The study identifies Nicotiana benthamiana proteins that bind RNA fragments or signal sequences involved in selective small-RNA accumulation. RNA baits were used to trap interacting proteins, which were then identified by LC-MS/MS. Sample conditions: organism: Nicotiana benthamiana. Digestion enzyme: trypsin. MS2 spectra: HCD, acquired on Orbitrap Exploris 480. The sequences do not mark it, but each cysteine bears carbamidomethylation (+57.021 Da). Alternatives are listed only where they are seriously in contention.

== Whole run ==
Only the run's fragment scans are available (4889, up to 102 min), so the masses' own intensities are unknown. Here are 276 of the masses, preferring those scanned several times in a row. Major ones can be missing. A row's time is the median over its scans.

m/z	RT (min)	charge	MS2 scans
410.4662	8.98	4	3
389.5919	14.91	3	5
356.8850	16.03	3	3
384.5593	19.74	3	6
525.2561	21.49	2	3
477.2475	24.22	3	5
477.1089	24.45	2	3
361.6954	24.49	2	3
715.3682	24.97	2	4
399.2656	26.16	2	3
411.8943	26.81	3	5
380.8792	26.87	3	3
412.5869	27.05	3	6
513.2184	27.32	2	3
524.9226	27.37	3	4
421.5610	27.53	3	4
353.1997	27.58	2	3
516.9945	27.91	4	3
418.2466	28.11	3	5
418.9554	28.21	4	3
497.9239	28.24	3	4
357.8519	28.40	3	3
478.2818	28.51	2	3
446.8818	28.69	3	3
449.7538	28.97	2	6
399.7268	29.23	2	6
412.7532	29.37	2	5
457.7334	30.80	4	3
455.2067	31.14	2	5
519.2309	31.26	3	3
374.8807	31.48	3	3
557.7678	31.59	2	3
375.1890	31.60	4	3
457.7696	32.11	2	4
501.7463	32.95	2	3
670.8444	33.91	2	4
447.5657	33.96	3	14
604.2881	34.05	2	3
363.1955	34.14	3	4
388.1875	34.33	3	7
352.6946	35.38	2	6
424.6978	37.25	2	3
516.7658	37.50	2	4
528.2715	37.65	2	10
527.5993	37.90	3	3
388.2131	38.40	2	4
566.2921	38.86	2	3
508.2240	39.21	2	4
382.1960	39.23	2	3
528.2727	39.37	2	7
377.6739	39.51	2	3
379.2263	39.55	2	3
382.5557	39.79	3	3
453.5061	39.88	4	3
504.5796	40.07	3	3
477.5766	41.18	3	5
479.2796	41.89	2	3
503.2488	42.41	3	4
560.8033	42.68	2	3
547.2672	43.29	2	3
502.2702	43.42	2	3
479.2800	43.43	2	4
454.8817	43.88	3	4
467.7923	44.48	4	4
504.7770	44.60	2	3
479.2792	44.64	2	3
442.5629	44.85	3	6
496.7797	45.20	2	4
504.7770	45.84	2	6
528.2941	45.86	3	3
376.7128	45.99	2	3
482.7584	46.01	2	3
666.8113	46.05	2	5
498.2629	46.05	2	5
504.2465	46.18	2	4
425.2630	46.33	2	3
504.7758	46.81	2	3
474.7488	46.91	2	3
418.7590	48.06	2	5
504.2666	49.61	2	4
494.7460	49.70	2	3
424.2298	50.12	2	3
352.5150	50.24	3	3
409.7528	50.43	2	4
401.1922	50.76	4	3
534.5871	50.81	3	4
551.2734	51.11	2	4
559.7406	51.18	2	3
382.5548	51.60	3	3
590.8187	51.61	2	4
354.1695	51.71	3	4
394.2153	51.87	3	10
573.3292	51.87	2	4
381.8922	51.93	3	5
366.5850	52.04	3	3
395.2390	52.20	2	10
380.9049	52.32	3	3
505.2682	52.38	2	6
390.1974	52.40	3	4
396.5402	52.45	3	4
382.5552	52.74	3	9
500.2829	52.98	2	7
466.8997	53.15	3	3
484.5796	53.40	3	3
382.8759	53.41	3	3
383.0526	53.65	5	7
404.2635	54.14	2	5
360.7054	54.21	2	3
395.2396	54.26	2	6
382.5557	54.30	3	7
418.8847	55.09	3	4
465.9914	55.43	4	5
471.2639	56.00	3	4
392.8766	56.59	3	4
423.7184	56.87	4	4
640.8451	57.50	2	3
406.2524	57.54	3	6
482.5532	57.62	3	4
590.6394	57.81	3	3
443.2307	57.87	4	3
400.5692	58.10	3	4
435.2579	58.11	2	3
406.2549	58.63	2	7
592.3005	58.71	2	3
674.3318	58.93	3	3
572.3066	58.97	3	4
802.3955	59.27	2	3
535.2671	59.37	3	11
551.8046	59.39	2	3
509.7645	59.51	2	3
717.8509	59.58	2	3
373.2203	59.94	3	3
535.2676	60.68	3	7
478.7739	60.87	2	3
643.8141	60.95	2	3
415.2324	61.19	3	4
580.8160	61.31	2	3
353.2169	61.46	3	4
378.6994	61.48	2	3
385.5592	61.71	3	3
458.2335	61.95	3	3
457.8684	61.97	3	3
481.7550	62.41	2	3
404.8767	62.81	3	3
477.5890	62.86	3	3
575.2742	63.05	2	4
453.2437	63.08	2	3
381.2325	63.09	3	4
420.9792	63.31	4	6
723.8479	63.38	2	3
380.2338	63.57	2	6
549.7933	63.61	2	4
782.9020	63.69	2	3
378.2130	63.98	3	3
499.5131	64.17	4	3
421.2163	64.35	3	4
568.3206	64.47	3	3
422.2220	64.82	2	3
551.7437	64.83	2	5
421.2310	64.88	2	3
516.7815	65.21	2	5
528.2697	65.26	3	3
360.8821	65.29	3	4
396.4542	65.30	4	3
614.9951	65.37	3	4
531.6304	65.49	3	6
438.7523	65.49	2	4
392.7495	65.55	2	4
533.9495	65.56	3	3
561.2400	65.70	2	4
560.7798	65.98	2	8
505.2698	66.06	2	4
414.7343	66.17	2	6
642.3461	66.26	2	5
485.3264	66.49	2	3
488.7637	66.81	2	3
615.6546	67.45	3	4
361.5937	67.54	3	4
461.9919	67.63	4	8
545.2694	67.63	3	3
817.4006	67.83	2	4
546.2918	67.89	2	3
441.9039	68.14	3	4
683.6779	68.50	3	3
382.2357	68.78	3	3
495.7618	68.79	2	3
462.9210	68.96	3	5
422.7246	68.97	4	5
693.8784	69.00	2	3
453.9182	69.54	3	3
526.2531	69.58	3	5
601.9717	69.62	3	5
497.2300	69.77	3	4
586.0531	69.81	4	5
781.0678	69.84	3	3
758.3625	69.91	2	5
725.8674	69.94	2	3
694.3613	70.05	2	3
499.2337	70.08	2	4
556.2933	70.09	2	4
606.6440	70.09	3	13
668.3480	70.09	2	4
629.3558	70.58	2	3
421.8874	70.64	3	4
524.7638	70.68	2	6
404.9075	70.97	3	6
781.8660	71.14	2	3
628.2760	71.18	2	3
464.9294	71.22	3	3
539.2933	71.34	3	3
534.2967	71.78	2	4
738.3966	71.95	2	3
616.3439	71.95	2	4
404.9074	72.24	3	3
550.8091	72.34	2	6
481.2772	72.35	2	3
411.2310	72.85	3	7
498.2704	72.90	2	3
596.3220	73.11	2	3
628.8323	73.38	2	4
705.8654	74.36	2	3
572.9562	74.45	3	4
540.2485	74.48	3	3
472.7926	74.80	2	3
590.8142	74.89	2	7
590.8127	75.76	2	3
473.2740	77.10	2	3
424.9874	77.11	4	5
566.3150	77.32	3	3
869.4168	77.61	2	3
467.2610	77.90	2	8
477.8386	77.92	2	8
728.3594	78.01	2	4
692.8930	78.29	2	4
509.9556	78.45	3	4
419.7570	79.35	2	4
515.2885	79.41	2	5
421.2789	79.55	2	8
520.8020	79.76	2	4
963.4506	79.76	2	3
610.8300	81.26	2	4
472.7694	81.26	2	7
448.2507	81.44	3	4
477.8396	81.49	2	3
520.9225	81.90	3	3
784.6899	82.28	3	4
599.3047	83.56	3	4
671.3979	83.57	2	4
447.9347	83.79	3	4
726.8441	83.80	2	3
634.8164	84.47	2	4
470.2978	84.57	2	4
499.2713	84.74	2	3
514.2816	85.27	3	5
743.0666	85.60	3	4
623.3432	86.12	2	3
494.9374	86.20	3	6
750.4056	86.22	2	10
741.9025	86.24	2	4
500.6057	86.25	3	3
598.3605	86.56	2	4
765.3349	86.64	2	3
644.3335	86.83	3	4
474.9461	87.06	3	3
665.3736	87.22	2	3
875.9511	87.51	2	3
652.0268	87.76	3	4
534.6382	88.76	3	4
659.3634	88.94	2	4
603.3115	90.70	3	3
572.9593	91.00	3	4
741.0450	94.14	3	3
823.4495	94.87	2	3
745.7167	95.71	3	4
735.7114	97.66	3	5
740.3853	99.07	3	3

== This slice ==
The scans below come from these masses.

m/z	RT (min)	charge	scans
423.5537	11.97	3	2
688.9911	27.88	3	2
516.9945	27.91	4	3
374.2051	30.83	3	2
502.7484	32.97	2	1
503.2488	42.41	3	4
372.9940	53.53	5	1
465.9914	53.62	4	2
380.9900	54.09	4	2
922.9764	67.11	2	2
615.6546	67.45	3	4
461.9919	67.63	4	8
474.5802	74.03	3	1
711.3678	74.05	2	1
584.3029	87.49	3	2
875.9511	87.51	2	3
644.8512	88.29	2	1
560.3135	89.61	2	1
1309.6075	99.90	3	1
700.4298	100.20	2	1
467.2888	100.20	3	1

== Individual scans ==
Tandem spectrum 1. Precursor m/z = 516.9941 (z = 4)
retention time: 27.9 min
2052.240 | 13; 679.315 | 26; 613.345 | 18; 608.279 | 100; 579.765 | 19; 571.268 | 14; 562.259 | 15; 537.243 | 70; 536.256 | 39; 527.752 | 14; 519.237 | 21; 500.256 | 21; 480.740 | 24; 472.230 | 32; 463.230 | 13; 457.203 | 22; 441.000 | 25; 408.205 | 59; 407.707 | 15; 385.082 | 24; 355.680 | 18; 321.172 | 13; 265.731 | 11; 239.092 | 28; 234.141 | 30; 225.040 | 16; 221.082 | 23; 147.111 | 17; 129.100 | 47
Leading candidate: KFSHLNSEQSNNAAESSSK
Chance of being right: 99%
Assignments: y(6) (608.279) | y(5) (537.243) | y(4) (408.205) | y(1)-H2O (129.100) | b(9)^2 (536.256) | b(8)^2 (472.230) | y(2) (234.141) | y(7) (679.315) | b(4) (500.256) | y(5)-H2O (519.237) | b(10)^2 (579.765) | b(6)-NH3^2 (355.680) | y(1) (147.111) | b(7)^2 (407.707) | y(3) (321.172)

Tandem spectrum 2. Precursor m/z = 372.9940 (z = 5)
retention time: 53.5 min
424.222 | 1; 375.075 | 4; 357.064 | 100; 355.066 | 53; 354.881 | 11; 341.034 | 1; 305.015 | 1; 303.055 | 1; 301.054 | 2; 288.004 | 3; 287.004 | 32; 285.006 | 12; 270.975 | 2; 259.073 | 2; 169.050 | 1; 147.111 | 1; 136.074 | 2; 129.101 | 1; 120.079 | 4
Leading candidate: KRNPPTHPSYFEM(+15.99)IK
Chance of being right: 60%
Could also be: another sequence or form, 40%
Assignments: F immonium (120.079) | Y immonium (136.074) | y(1)-H2O (129.101) | y(1) (147.111)

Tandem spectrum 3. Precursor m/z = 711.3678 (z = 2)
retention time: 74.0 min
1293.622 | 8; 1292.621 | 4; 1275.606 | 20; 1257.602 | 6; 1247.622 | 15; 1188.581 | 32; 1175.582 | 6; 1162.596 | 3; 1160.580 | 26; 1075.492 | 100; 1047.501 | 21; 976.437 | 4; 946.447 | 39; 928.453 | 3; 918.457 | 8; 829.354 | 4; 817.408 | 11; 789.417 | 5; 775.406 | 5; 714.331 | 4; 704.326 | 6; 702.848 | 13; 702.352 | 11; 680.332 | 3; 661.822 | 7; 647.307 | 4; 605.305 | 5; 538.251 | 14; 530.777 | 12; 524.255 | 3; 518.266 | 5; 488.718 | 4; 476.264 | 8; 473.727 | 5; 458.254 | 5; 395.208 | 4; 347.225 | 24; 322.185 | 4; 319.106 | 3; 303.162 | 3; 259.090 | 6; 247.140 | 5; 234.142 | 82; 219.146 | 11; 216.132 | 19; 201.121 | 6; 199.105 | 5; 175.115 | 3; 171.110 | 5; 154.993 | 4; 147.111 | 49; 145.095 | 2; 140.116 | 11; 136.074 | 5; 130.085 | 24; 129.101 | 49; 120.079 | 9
Leading candidate: VFDREGLEELSK
Chance of being right: 99%
Assignments: b(9) (1075.492) | y(2) (234.142) | y(1) (147.111) | y(1)-H2O (129.101) | b(8) (946.447) | b(10) (1188.581) | a(10) (1160.580) | y(1)-NH3 (130.085) | y(3) (347.225) | a(9) (1047.501) | b(11) (1275.606) | y(2)-H2O (216.132) | b(9)^2 (538.251) | parent-NH3^2 (702.848) | y(9)^2 (530.777) | parent-H2O^2 (702.352) | b(7) (817.408) | a(2) (219.146) | F immonium (120.079) | a(8) (918.457) | y(4) (476.264) | y(11)^2 (661.822) | b(11)-H2O (1257.602) | y(10) (1175.582) | int(LS) (201.121) | int(EE) (259.090) | b(6) (704.326) | int(GL) (171.110) | b(8)^2 (473.727) | y(4)-H2O (458.254) | b(4) (518.266) | y(7) (775.406) | b(2) (247.140) | y(5) (605.305) | a(7) (789.417) | b(5) (647.307) | b(8)-H2O (928.453)

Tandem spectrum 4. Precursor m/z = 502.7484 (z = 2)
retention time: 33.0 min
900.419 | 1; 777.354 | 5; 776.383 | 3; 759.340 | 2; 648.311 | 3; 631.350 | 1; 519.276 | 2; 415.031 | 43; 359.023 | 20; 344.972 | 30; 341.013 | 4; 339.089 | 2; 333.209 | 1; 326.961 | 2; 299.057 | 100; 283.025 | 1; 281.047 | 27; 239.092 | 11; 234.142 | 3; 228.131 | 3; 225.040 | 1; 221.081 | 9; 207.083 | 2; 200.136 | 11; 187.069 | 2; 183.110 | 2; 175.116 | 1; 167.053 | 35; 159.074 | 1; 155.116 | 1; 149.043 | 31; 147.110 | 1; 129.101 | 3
Leading candidate: NLEEGEVSK
Chance of being right: 90%
Assignments: a(2) (200.136) | y(7) (777.354) | y(1)-H2O (129.101) | b(2) (228.131) | y(2) (234.142) | y(6) (648.311) | y(5) (519.276) | y(7)-H2O (759.340) | y(3) (333.209) | y(1) (147.110)

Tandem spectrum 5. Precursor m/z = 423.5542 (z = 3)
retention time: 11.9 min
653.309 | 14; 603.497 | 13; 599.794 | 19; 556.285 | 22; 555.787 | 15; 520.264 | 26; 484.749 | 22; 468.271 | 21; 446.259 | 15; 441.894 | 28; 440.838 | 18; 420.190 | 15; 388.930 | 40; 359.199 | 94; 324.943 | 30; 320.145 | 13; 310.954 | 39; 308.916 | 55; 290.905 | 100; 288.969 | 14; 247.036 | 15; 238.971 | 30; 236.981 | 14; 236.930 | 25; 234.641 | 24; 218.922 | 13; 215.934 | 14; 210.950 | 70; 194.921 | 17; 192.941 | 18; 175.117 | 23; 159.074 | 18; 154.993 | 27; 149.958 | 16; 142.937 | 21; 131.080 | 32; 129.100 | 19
Leading candidate: ASAALQGSDHRR
Chance of being right: 90%
Assignments: a(2) (131.080) | y(9)^2 (520.264) | y(3)^2 (234.641) | y(1) (175.117) | y(8)^2 (484.749) | y(3) (468.271) | b(2) (159.074) | y(10)^2 (555.787) | y(5)-NH3 (653.309)

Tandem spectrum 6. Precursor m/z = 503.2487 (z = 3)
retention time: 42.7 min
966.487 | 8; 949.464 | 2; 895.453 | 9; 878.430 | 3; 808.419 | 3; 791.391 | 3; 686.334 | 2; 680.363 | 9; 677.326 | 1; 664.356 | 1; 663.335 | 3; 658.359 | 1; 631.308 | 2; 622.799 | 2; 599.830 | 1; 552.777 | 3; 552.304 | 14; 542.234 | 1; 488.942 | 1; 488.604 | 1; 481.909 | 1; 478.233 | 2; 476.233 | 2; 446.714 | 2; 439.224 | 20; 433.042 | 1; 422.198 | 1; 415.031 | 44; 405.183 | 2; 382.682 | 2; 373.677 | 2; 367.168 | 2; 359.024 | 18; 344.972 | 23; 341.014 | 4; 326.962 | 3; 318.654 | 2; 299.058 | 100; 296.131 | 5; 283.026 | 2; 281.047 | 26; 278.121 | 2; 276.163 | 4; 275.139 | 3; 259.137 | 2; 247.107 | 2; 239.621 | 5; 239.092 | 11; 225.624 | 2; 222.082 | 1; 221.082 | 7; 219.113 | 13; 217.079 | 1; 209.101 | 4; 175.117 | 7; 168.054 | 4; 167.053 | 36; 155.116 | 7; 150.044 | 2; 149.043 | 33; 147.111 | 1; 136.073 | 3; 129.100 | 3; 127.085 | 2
Leading candidate: M(+15.99)VSAHASQQIYTR
Chance of being right: 99%
Assignments: y(3) (439.224) | y(4) (552.304) | a(2) (219.113) | y(7) (895.453) | y(5) (680.363) | y(8) (966.487) | y(1) (175.117) | int(SAH) (296.131) | y(2) (276.163) | y(6) (808.419) | Y immonium (136.073) | y(6)-NH3 (791.391) | y(5)-NH3 (663.335) | y(7)-NH3 (878.430) | y(11)^2 (631.308) | b(2) (247.107) | y(2)-NH3 (259.137) | int(SAH-H2O) (278.121) | int(SAHA) (367.168) | b(5)-CH4SO (478.233) | y(11)-NH3^2 (622.799) | y(8)-NH3 (949.464) | b(5) (542.234) | parent-CH4SO^3 (481.909) | y(3)-NH3 (422.198)

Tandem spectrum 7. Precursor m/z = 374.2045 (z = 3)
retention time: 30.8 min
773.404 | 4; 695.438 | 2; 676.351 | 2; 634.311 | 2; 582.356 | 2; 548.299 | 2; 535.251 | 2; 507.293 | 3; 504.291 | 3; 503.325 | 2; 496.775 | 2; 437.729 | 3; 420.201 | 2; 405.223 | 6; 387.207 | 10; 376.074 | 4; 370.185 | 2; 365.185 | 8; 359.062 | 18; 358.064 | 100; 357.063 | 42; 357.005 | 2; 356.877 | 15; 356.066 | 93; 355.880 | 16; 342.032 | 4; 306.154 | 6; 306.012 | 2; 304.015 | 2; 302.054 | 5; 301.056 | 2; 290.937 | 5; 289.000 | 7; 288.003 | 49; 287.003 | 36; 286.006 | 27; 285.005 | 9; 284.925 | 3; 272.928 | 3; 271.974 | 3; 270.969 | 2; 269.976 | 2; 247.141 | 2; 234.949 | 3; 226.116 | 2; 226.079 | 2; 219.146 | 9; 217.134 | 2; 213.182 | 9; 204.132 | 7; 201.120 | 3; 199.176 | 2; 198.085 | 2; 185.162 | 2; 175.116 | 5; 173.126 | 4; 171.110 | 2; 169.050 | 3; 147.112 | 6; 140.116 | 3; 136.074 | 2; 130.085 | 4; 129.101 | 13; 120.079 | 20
Leading candidate: FVTPQKTDGK
Chance of being right: 90%
Assignments: F immonium (120.079) | y(1)-H2O (129.101) | y(7)^2 (387.207) | a(2) (219.146) | y(2) (204.132) | y(1) (147.112) | y(1)-NH3 (130.085) | y(7) (773.404) | y(8)^2 (437.729) | b(2) (247.141) | y(5) (548.299) | y(6) (676.351) | y(4) (420.201)

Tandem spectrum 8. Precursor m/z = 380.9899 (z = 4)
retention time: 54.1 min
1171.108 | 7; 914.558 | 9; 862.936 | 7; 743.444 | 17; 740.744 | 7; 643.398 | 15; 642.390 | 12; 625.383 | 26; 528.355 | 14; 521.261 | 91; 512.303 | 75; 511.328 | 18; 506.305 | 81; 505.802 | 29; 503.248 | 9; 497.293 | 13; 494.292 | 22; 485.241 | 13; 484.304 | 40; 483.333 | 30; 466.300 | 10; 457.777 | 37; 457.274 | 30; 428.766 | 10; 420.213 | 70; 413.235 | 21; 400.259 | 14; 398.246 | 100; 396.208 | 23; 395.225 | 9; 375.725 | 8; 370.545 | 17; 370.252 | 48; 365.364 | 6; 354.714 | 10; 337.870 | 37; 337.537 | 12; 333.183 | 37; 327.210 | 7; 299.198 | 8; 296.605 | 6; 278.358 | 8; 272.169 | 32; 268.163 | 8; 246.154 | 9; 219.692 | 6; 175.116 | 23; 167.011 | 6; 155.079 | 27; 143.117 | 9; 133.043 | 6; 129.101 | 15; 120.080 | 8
Leading candidate: RLGALPGLTNKKPR
Chance of being right: 99%
Assignments: b(4) (398.246) | a(4) (370.252) | y(2) (272.169) | y(8)^2 (457.274) | a(5) (483.333) | y(9)^2 (505.802) | b(12)^2 (625.383) | y(1) (175.116) | b(5) (511.328) | y(6) (743.444) | y(4) (528.355) | y(3) (400.259) | b(10)^2 (497.293) | y(5) (642.390) | y(9)^3 (337.537) | y(7)^2 (428.766) | int(LPG) (268.163) | b(3) (327.210)

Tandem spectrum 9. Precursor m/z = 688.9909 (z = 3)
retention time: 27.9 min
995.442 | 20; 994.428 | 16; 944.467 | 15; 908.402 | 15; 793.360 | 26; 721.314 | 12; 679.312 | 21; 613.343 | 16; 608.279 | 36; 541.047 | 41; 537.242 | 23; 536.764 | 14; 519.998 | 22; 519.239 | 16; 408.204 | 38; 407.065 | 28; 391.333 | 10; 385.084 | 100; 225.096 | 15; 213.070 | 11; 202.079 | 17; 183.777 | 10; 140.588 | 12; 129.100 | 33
The same neutral mass as scan 1, in a different charge state and at about the same time. Shared peaks include that scan's y(4), y(5), y(6) and y(7).
Leading candidate: KFSHLNSEQSNNAAESSSK
Chance of being right: 90%
Assignments: y(4) (408.204) | y(6) (608.279) | y(1)-H2O (129.100) | y(8) (793.360) | y(5) (537.242) | y(7) (679.312) | y(5)-H2O (519.239) | b(5) (613.343) | y(10) (994.428)

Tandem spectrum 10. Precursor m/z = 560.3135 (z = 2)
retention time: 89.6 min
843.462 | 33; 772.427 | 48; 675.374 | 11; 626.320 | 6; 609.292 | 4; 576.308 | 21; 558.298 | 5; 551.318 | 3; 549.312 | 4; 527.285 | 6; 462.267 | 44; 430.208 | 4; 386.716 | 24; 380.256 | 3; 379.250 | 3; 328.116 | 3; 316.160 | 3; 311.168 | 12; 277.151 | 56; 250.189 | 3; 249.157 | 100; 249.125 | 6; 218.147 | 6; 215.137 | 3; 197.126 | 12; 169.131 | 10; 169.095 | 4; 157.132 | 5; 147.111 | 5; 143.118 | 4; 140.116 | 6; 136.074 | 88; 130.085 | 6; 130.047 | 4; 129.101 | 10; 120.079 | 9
Leading candidate: YLAPVNPFAK
Chance of being right: 99%
Assignments: a(2) (249.157) | Y immonium (136.074) | b(2) (277.151) | y(7) (772.427) | y(4) (462.267) | y(8) (843.462) | y(7)^2 (386.716) | y(5) (576.308) | int(PVN) (311.168) | int(PV) (197.126) | y(6) (675.374) | int(PV-CO) (169.131) | y(1)-H2O (129.101) | F immonium (120.079) | y(1)-NH3 (130.085) | int(PVNPFA) (626.320) | y(2) (218.147) | y(1) (147.111) | int(AP) (169.095) | int(PFA) (316.160)

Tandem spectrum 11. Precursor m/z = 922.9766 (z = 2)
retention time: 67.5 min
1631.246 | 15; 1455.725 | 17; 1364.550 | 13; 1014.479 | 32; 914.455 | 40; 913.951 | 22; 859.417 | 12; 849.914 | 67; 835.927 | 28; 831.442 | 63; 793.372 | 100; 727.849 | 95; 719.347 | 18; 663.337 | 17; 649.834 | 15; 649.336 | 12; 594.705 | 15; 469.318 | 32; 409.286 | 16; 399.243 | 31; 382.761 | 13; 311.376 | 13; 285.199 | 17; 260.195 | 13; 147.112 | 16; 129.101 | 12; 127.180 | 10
Leading candidate: KRNPPTHPSYFEMIK
Chance of being right: 99%
Assignments: b(13)^2 (793.372) | b(12)^2 (727.849) | b(14)^2 (849.914) | b(7) (831.442) | parent-NH3^2 (914.455) | y(8) (1014.479) | b(3) (399.243) | parent-H2O^2 (913.951) | b(12)-NH3^2 (719.347) | b(11)^2 (663.337) | b(2) (285.199) | y(1) (147.112) | y(2) (260.195) | y(5)-H2O (649.336) | y(1)-H2O (129.101)

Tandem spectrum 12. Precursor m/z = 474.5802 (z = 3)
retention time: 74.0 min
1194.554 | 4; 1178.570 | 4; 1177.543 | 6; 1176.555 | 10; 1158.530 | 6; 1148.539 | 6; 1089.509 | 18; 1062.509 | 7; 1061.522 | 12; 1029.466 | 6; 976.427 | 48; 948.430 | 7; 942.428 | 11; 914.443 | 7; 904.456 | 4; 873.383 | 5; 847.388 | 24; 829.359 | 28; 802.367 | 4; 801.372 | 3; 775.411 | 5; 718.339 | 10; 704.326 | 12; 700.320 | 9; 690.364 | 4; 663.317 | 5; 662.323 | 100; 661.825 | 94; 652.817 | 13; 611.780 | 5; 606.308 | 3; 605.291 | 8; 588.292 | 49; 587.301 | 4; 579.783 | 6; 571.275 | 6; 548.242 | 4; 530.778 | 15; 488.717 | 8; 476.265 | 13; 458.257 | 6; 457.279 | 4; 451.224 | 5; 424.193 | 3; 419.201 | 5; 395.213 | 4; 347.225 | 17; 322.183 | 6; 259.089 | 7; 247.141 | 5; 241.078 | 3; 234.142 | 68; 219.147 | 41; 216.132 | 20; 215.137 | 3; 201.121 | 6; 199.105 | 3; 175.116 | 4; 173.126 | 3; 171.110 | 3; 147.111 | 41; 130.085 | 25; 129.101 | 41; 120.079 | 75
The same neutral mass as scan 3, at another charge and at about the same time. Shared peaks include scan 3's b(6), y(1), y(2), y(3), y(4), y(7), y(9)^2 and y(11)^2.
Leading candidate: VFDREGLEELSK
Chance of being right: 99%
Assignments: y(11)^2 isotope (662.323) | y(11)^2 (661.825) | F immonium (120.079) | y(2) (234.142) | y(10)^2 (588.292) | y(1) (147.111) | y(1)-H2O (129.101) | a(2) (219.147) | y(1)-NH3 (130.085) | y(2)-H2O (216.132) | y(3) (347.225) | y(9)^2 (530.778) | y(11)-H2O^2 (652.817) | y(4) (476.265) | b(6) (704.326) | int(EE) (259.089) | int(LS) (201.121) | y(4)-H2O (458.257) | y(10)-NH3^2 (579.783) | y(7) (775.411) | int(FDR) (419.201) | b(2) (247.141) | int(FDRE) (548.242) | y(5)-H2O (587.301) | y(8) (904.456) | int(LS-CO) (173.126) | int(EE-H2O) (241.078) | int(GL) (171.110)

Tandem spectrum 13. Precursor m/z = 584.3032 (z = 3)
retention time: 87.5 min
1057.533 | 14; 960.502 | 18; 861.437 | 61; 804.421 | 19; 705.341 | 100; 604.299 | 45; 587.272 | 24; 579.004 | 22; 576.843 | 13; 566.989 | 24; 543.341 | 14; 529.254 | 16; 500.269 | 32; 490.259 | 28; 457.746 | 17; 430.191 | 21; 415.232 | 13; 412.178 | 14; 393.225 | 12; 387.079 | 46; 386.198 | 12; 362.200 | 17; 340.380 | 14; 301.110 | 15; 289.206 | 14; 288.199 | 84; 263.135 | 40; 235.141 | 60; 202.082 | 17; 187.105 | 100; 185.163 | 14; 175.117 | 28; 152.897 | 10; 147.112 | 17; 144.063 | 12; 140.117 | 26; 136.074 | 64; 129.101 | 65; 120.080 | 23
Leading candidate: VYVSNLDVGVTNSDIR
Chance of being right: 99%
Assignments: int(VS) (187.105) | y(6) (705.341) | y(2) (288.199) | Y immonium (136.074) | y(8) (861.437) | a(2) (235.141) | y(5) (604.299) | b(2) (263.135) | y(1) (175.117) | y(4) (490.259) | y(5)-NH3 (587.272) | int(SNLD) (430.191) | y(7) (804.421) | y(9) (960.502) | int(SN) (202.082) | b(3) (362.200) | y(10)-H2O^2 (529.254) | y(10)-H2O (1057.533) | y(3)-NH3 (386.198)

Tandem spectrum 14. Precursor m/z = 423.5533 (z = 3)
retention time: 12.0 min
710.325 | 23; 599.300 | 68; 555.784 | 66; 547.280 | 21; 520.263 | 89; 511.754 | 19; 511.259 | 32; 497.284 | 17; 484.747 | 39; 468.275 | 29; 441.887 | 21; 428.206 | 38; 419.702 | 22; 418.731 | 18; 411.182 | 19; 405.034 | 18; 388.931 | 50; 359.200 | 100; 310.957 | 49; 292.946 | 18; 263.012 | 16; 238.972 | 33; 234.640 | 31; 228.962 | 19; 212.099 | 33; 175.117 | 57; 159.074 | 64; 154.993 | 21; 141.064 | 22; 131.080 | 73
Same precursor as scan 5 and at about the same time. The peaks in common include that scan's b(2), y(1), y(3), y(3)^2, y(8)^2, y(9)^2 and y(10)^2.
Leading candidate: ASAALQGSDHRR
Chance of being right: 98%
Assignments: y(9)^2 (520.263) | a(2) (131.080) | y(11)^2 (599.300) | y(10)^2 (555.784) | b(2) (159.074) | y(1) (175.117) | y(8)^2 (484.747) | y(7)^2 (428.206) | b(3)-H2O (212.099) | y(9)-H2O^2 (511.259) | y(3)^2 (234.640) | y(3) (468.275) | y(6)-NH3 (710.325) | b(2)-H2O (141.064) | y(9)-NH3^2 (511.754)

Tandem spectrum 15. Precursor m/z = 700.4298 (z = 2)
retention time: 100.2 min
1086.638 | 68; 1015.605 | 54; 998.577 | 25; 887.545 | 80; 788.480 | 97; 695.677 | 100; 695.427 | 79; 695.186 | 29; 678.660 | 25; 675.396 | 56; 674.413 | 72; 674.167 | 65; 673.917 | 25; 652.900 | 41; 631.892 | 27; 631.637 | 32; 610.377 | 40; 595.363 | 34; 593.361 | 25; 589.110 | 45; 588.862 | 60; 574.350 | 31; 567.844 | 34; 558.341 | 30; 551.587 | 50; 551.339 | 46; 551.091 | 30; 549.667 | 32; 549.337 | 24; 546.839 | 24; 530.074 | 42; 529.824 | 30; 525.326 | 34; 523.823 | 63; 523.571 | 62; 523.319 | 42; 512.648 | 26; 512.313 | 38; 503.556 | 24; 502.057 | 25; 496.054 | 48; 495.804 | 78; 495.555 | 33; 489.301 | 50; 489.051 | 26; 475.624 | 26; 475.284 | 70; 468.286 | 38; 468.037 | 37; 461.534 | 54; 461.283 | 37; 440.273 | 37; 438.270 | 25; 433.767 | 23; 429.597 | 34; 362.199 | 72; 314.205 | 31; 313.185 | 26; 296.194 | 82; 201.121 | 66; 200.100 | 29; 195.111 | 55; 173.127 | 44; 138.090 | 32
Leading candidate: LSIAQVLTVISQK
Chance of being right: 99%
Assignments: y(7) (788.480) | b(3)-H2O (296.194) | y(8) (887.545) | y(3) (362.199) | y(4) (475.284) | y(10) (1086.638) | b(2) (201.121) | y(6) (675.396) | y(9) (1015.605) | a(2) (173.127) | y(5) (574.350) | b(3) (314.205) | int(IAQ) (313.185) | y(9)-NH3 (998.577)

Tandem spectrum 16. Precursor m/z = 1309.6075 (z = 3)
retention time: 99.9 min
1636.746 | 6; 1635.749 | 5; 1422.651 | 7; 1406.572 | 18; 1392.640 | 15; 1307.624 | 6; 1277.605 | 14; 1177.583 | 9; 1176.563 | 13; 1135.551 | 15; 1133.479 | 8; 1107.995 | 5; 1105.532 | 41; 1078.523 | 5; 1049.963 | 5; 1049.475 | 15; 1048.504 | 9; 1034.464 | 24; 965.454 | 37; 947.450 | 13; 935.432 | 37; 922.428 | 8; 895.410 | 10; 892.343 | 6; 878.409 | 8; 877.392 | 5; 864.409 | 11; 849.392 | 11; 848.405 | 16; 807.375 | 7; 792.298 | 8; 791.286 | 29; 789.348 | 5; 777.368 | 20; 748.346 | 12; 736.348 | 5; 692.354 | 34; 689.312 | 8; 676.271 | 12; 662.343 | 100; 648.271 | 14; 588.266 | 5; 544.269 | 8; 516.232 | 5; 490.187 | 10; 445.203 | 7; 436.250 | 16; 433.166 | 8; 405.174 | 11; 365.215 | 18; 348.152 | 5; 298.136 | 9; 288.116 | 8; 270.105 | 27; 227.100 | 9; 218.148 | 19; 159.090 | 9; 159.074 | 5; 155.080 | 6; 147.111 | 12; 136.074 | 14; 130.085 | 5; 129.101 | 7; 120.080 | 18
Leading candidate: YLGPFSAQTPSYLTGEFPGDYGWDTAGLSADPEAFAK
Chance of being right: 90%
Assignments: y(6) (662.343) | y(11) (1105.532) | b(9) (965.454) | y(9) (935.432) | int(PGD) (270.105) | y(20)^2 (1034.464) | y(7) (777.368) | y(2) (218.148) | F immonium (120.080) | y(3) (365.215) | y(4) (436.250) | y(8) (848.405) | y(14) (1392.640) | Y immonium (136.074) | y(13) (1277.605) | y(12) (1176.563) | b(9)-H2O (947.450) | y(1) (147.111) | b(8) (864.409) | int(PGDYG) (490.187) | int(PE) (227.100) | y(10) (1048.504) | W immonium (159.090) | int(PEA) (298.136) | int(TGE) (288.116) | int(PGDY) (433.166) | y(11)-H2O^2 (544.269) | y(1)-H2O (129.101) | int(PEAF) (445.203) | int(GP) (155.080) | y(16) isotope (1636.746) | y(21)^2 (1107.995) | y(1)-NH3 (130.085) | y(16) (1635.749) | b(7) (736.348) | int(SA) (159.074) | int(PSY) (348.152)

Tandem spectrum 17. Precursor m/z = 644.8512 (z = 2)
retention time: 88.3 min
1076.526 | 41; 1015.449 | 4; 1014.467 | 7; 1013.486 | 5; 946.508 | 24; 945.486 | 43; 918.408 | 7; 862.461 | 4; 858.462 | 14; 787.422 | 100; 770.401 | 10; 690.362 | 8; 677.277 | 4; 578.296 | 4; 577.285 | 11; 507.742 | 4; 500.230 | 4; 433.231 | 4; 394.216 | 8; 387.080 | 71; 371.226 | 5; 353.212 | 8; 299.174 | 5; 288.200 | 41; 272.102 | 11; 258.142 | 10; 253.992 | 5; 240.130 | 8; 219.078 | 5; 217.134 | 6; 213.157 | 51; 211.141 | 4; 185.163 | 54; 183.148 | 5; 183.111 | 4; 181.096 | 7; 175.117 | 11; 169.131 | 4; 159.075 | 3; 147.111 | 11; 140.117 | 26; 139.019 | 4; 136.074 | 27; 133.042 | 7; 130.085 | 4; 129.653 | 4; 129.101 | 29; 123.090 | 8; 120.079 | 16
Leading candidate: VLMSAPLSSDLR
Chance of being right: 99%
Assignments: y(7) (787.422) | a(2) (185.163) | b(2) (213.157) | y(9) (945.486) | y(2) (288.200) | y(10) (1076.526) | y(8) (858.462) | y(1) (175.117) | y(5) (577.285) | y(7)-NH3 (770.401) | y(7)^2 (394.216) | y(6) (690.362) | int(PL-CO) (183.148) | int(MS) (219.078) | int(PL) (211.141) | int(PLSSD) (500.230) | int(SA) (159.075)

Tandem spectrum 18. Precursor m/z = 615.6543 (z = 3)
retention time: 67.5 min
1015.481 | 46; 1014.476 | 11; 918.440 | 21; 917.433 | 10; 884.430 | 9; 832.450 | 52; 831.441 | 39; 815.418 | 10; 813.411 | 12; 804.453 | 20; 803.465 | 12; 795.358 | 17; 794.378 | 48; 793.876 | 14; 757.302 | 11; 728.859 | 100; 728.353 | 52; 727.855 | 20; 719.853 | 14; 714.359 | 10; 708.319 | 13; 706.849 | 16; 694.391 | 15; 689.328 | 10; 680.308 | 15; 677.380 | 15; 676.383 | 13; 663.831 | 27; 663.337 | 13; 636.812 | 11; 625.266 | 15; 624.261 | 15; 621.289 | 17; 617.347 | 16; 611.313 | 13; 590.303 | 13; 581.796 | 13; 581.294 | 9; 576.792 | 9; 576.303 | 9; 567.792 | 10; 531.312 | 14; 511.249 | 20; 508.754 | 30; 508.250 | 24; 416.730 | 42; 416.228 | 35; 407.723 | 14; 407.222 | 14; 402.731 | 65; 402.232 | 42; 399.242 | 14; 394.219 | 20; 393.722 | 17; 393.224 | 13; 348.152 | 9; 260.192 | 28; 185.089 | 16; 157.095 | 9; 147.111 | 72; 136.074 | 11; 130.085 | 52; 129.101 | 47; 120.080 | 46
Same neutral mass as scan 11, at another charge and at about the same time. Shared peaks include scan 11's b(3), b(7), b(11)^2, b(12)^2, y(1), y(2) and y(8).
Leading candidate: KRNPPTHPSYFEMIK
Chance of being right: 99%
Assignments: y(1) (147.111) | y(1)-NH3 (130.085) | y(1)-H2O (129.101) | F immonium (120.080) | b(7) (831.441) | b(7)^2 (416.228) | y(2) (260.192) | b(12)^2 (727.855) | b(6) (694.391) | int(PSYFE) (624.261) | b(7)-H2O^2 isotope (407.723) | b(7)-H2O^2 (407.222) | b(3) (399.242) | b(11)^2 (663.337) | b(6)-H2O (676.383) | Y immonium (136.074) | y(8) (1014.476) | y(7) (917.433) | int(PSY) (348.152)

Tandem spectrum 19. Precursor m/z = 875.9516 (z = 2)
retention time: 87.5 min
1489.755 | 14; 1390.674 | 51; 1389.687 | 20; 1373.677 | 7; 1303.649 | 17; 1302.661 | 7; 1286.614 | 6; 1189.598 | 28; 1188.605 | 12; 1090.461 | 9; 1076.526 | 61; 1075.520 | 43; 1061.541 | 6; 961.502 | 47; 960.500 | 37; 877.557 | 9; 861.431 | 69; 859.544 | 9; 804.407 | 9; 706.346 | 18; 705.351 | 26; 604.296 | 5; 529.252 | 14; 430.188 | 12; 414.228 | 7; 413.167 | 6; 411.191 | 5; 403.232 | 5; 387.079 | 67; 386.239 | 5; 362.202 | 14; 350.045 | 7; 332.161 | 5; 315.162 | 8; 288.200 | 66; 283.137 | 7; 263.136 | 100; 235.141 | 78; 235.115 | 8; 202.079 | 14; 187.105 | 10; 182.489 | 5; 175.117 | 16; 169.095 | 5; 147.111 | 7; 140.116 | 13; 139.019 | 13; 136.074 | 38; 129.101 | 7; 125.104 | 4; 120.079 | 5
The same neutral mass as scan 13, in a different charge state and at about the same time. Recurring here: that scan's b(3), y(1), y(2), y(5), y(6), y(7), y(8) and y(9).
Leading candidate: VYVSNLDVGVTNSDIR
Chance of being right: 99%
Assignments: b(2) (263.136) | a(2) (235.141) | y(8) (861.431) | y(2) (288.200) | y(10) (1075.520) | Y immonium (136.074) | y(9) (960.500) | y(6) (705.351) | y(13) (1389.687) | y(1) (175.117) | y(10)-H2O^2 (529.252) | int(SN) (202.079) | b(3) (362.202) | int(SNLD) (430.188) | y(11) (1188.605) | int(VS) (187.105) | y(7) (804.407) | int(SNL) (315.162) | y(12) (1302.661) | int(VSNL) (414.228) | int(VS-H2O) (169.095) | y(3) (403.232) | y(5) (604.296)

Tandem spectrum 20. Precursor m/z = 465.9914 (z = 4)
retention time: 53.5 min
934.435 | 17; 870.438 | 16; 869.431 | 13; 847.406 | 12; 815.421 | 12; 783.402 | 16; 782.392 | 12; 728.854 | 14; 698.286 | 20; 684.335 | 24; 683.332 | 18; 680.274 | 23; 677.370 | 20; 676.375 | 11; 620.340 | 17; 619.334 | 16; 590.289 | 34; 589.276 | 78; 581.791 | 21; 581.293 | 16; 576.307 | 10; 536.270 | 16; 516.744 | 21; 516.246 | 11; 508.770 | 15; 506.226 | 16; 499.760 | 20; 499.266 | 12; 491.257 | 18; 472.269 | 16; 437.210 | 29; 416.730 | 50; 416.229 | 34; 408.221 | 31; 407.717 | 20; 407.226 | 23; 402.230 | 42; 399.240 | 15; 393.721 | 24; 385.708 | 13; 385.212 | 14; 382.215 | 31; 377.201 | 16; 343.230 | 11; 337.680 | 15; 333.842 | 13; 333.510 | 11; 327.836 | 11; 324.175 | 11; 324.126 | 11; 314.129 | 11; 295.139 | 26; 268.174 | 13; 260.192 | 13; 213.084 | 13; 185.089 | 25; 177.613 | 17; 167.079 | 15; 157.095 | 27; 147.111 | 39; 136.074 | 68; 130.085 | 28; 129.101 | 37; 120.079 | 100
Against scan 18, the neutral mass is about 16.00 Da heavier. The peaks in common include scan 18's b(3), b(7)^2, y(1) and y(2).
Leading candidate: KRNPPTHPSYFEM(+15.99)IK
Chance of being right: 99%
Assignments: F immonium (120.079) | Y immonium (136.074) | y(1) (147.111) | y(1)-H2O (129.101) | b(7)^2 (416.229) | b(3)-NH3 (382.215) | y(1)-NH3 (130.085) | y(3) (407.226) | b(7)-NH3^2 (407.717) | y(5) (683.332) | y(4) (536.270) | y(4)-CH4SO (472.269) | y(5)-CH4SO (619.334) | b(3) (399.240) | y(7)-CH4SO (869.431) | y(2) (260.192) | b(2)-NH3 (268.174) | b(9)-H2O^2 (499.266) | y(6)-CH4SO (782.392) | y(3)-CH4SO (343.230) | b(6)-H2O (676.375)

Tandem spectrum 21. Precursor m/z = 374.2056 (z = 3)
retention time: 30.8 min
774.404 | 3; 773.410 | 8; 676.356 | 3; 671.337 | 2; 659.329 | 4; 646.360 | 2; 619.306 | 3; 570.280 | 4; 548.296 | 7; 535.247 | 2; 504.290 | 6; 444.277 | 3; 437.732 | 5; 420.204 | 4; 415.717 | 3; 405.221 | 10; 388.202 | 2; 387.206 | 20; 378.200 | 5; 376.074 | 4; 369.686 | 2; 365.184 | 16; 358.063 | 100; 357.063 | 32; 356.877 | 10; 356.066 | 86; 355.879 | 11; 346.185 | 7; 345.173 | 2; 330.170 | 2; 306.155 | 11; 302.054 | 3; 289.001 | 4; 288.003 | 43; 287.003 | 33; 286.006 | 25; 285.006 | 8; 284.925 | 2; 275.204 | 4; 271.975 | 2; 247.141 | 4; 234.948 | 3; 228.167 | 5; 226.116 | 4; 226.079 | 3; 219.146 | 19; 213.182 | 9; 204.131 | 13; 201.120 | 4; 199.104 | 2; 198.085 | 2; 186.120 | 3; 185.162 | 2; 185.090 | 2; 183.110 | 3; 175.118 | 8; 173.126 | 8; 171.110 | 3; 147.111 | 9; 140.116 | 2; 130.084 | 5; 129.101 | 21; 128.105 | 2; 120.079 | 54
Same precursor as scan 7 and at about the same time. Shared peaks include that scan's y(1), y(2), y(4), y(5), y(6), y(7), y(7)^2 and y(8)^2.
Leading candidate: FVTPQKTDGK
Chance of being right: 99%
Assignments: F immonium (120.079) | y(1)-H2O (129.101) | y(7)^2 (387.206) | a(2) (219.146) | y(2) (204.131) | y(1) (147.111) | y(7) (773.410) | y(5) (548.296) | y(8)^2 (437.732) | y(1)-NH3 (130.084) | y(7)-H2O^2 (378.200) | y(6)-NH3 (659.329) | b(2) (247.141) | int(PQKTD) (570.280) | y(4) (420.204) | y(6) (676.356) | y(2)-H2O (186.120) | y(6)-NH3^2 (330.170) | int(KTD) (345.173)

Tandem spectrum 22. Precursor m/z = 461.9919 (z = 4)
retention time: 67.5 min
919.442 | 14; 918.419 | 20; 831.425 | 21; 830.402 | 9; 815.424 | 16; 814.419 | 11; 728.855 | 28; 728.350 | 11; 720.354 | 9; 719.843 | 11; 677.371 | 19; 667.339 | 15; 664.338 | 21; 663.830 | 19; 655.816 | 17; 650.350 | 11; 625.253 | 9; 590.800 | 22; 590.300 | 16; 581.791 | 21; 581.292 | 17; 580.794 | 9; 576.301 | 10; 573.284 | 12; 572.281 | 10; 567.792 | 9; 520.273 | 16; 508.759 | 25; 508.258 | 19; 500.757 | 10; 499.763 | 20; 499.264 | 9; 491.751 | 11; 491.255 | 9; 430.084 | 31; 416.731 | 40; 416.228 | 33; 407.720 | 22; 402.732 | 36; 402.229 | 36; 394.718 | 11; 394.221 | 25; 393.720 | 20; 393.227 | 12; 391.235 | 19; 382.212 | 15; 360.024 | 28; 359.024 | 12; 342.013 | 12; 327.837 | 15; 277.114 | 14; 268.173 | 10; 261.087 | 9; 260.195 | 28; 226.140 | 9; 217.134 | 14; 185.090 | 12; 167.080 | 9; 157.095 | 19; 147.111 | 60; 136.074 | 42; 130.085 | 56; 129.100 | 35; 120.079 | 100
The same neutral mass as scan 18, in a different charge state and at about the same time. Shared peaks include that scan's b(7)^2, y(1) and y(2).
Leading candidate: KRNPPTHPSYFEMIK
Chance of being right: 99%
Assignments: F immonium (120.079) | y(1) (147.111) | y(1)-NH3 (130.085) | Y immonium (136.074) | y(1)-H2O (129.100) | b(7)^2 (416.228) | y(2) (260.195) | b(7)-NH3^2 (407.720) | b(10)-NH3^2 isotope (581.791) | b(6)-NH3 (677.371) | y(3) (391.235) | b(10)-NH3^2 (581.292) | y(4) (520.273) | y(5) (667.339) | b(3)-NH3 (382.212) | b(7)-NH3 (814.419) | b(2)-NH3 (268.173) | y(6) (830.402) | b(10)-H2O^2 (580.794) | b(9)-H2O^2 (499.264)

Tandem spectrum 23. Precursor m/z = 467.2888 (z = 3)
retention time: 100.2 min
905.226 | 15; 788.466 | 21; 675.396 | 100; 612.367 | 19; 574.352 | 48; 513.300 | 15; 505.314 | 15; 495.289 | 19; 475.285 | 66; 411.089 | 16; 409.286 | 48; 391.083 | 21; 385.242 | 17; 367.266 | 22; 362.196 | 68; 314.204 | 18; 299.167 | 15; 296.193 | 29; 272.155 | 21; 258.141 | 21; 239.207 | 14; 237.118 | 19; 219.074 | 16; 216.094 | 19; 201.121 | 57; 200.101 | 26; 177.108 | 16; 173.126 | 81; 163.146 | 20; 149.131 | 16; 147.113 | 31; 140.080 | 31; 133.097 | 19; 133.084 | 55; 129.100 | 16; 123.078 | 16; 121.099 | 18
The same neutral mass as scan 15, in a different charge state and at about the same time. Recurring here: scan 15's b(2), b(3), y(3), y(4), y(5) and y(6).
Leading candidate: LSIAQVLTVISQK
Chance of being right: 99%
Assignments: y(6) (675.396) | a(2) (173.126) | y(3) (362.196) | y(4) (475.285) | b(2) (201.121) | y(5) (574.352) | y(1) (147.113) | b(3)-H2O (296.193) | int(AQ) (200.101) | y(2)-NH3 (258.141) | b(5)-H2O (495.289) | b(6) (612.367) | b(3) (314.204) | b(4) (385.242) | y(1)-H2O (129.100) | int(AQV) (299.167) | b(5) (513.300)

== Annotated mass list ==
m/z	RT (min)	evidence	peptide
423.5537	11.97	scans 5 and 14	ASAALQGSDHRR
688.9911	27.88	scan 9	KFSHLNSEQSNNAAESSSK
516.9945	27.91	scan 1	KFSHLNSEQSNNAAESSSK
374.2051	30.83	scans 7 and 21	FVTPQKTDGK
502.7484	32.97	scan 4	NLEEGEVSK
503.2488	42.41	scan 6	M(+15.99)VSAHASQQIYTR
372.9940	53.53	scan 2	KRNPPTHPSYFEM(+15.99)IK (uncertain)
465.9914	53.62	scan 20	KRNPPTHPSYFEM(+15.99)IK
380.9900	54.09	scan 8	RLGALPGLTNKKPR
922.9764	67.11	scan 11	KRNPPTHPSYFEMIK
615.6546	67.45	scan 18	KRNPPTHPSYFEMIK
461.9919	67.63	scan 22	KRNPPTHPSYFEMIK
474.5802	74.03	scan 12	VFDREGLEELSK
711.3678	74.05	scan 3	VFDREGLEELSK
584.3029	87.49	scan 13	VYVSNLDVGVTNSDIR
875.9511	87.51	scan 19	VYVSNLDVGVTNSDIR
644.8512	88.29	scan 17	VLMSAPLSSDLR
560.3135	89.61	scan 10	YLAPVNPFAK
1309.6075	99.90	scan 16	YLGPFSAQTPSYLTGEFPGDYGWDTAGLSADPEAFAK
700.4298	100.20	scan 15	LSIAQVLTVISQK
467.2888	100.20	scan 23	LSIAQVLTVISQK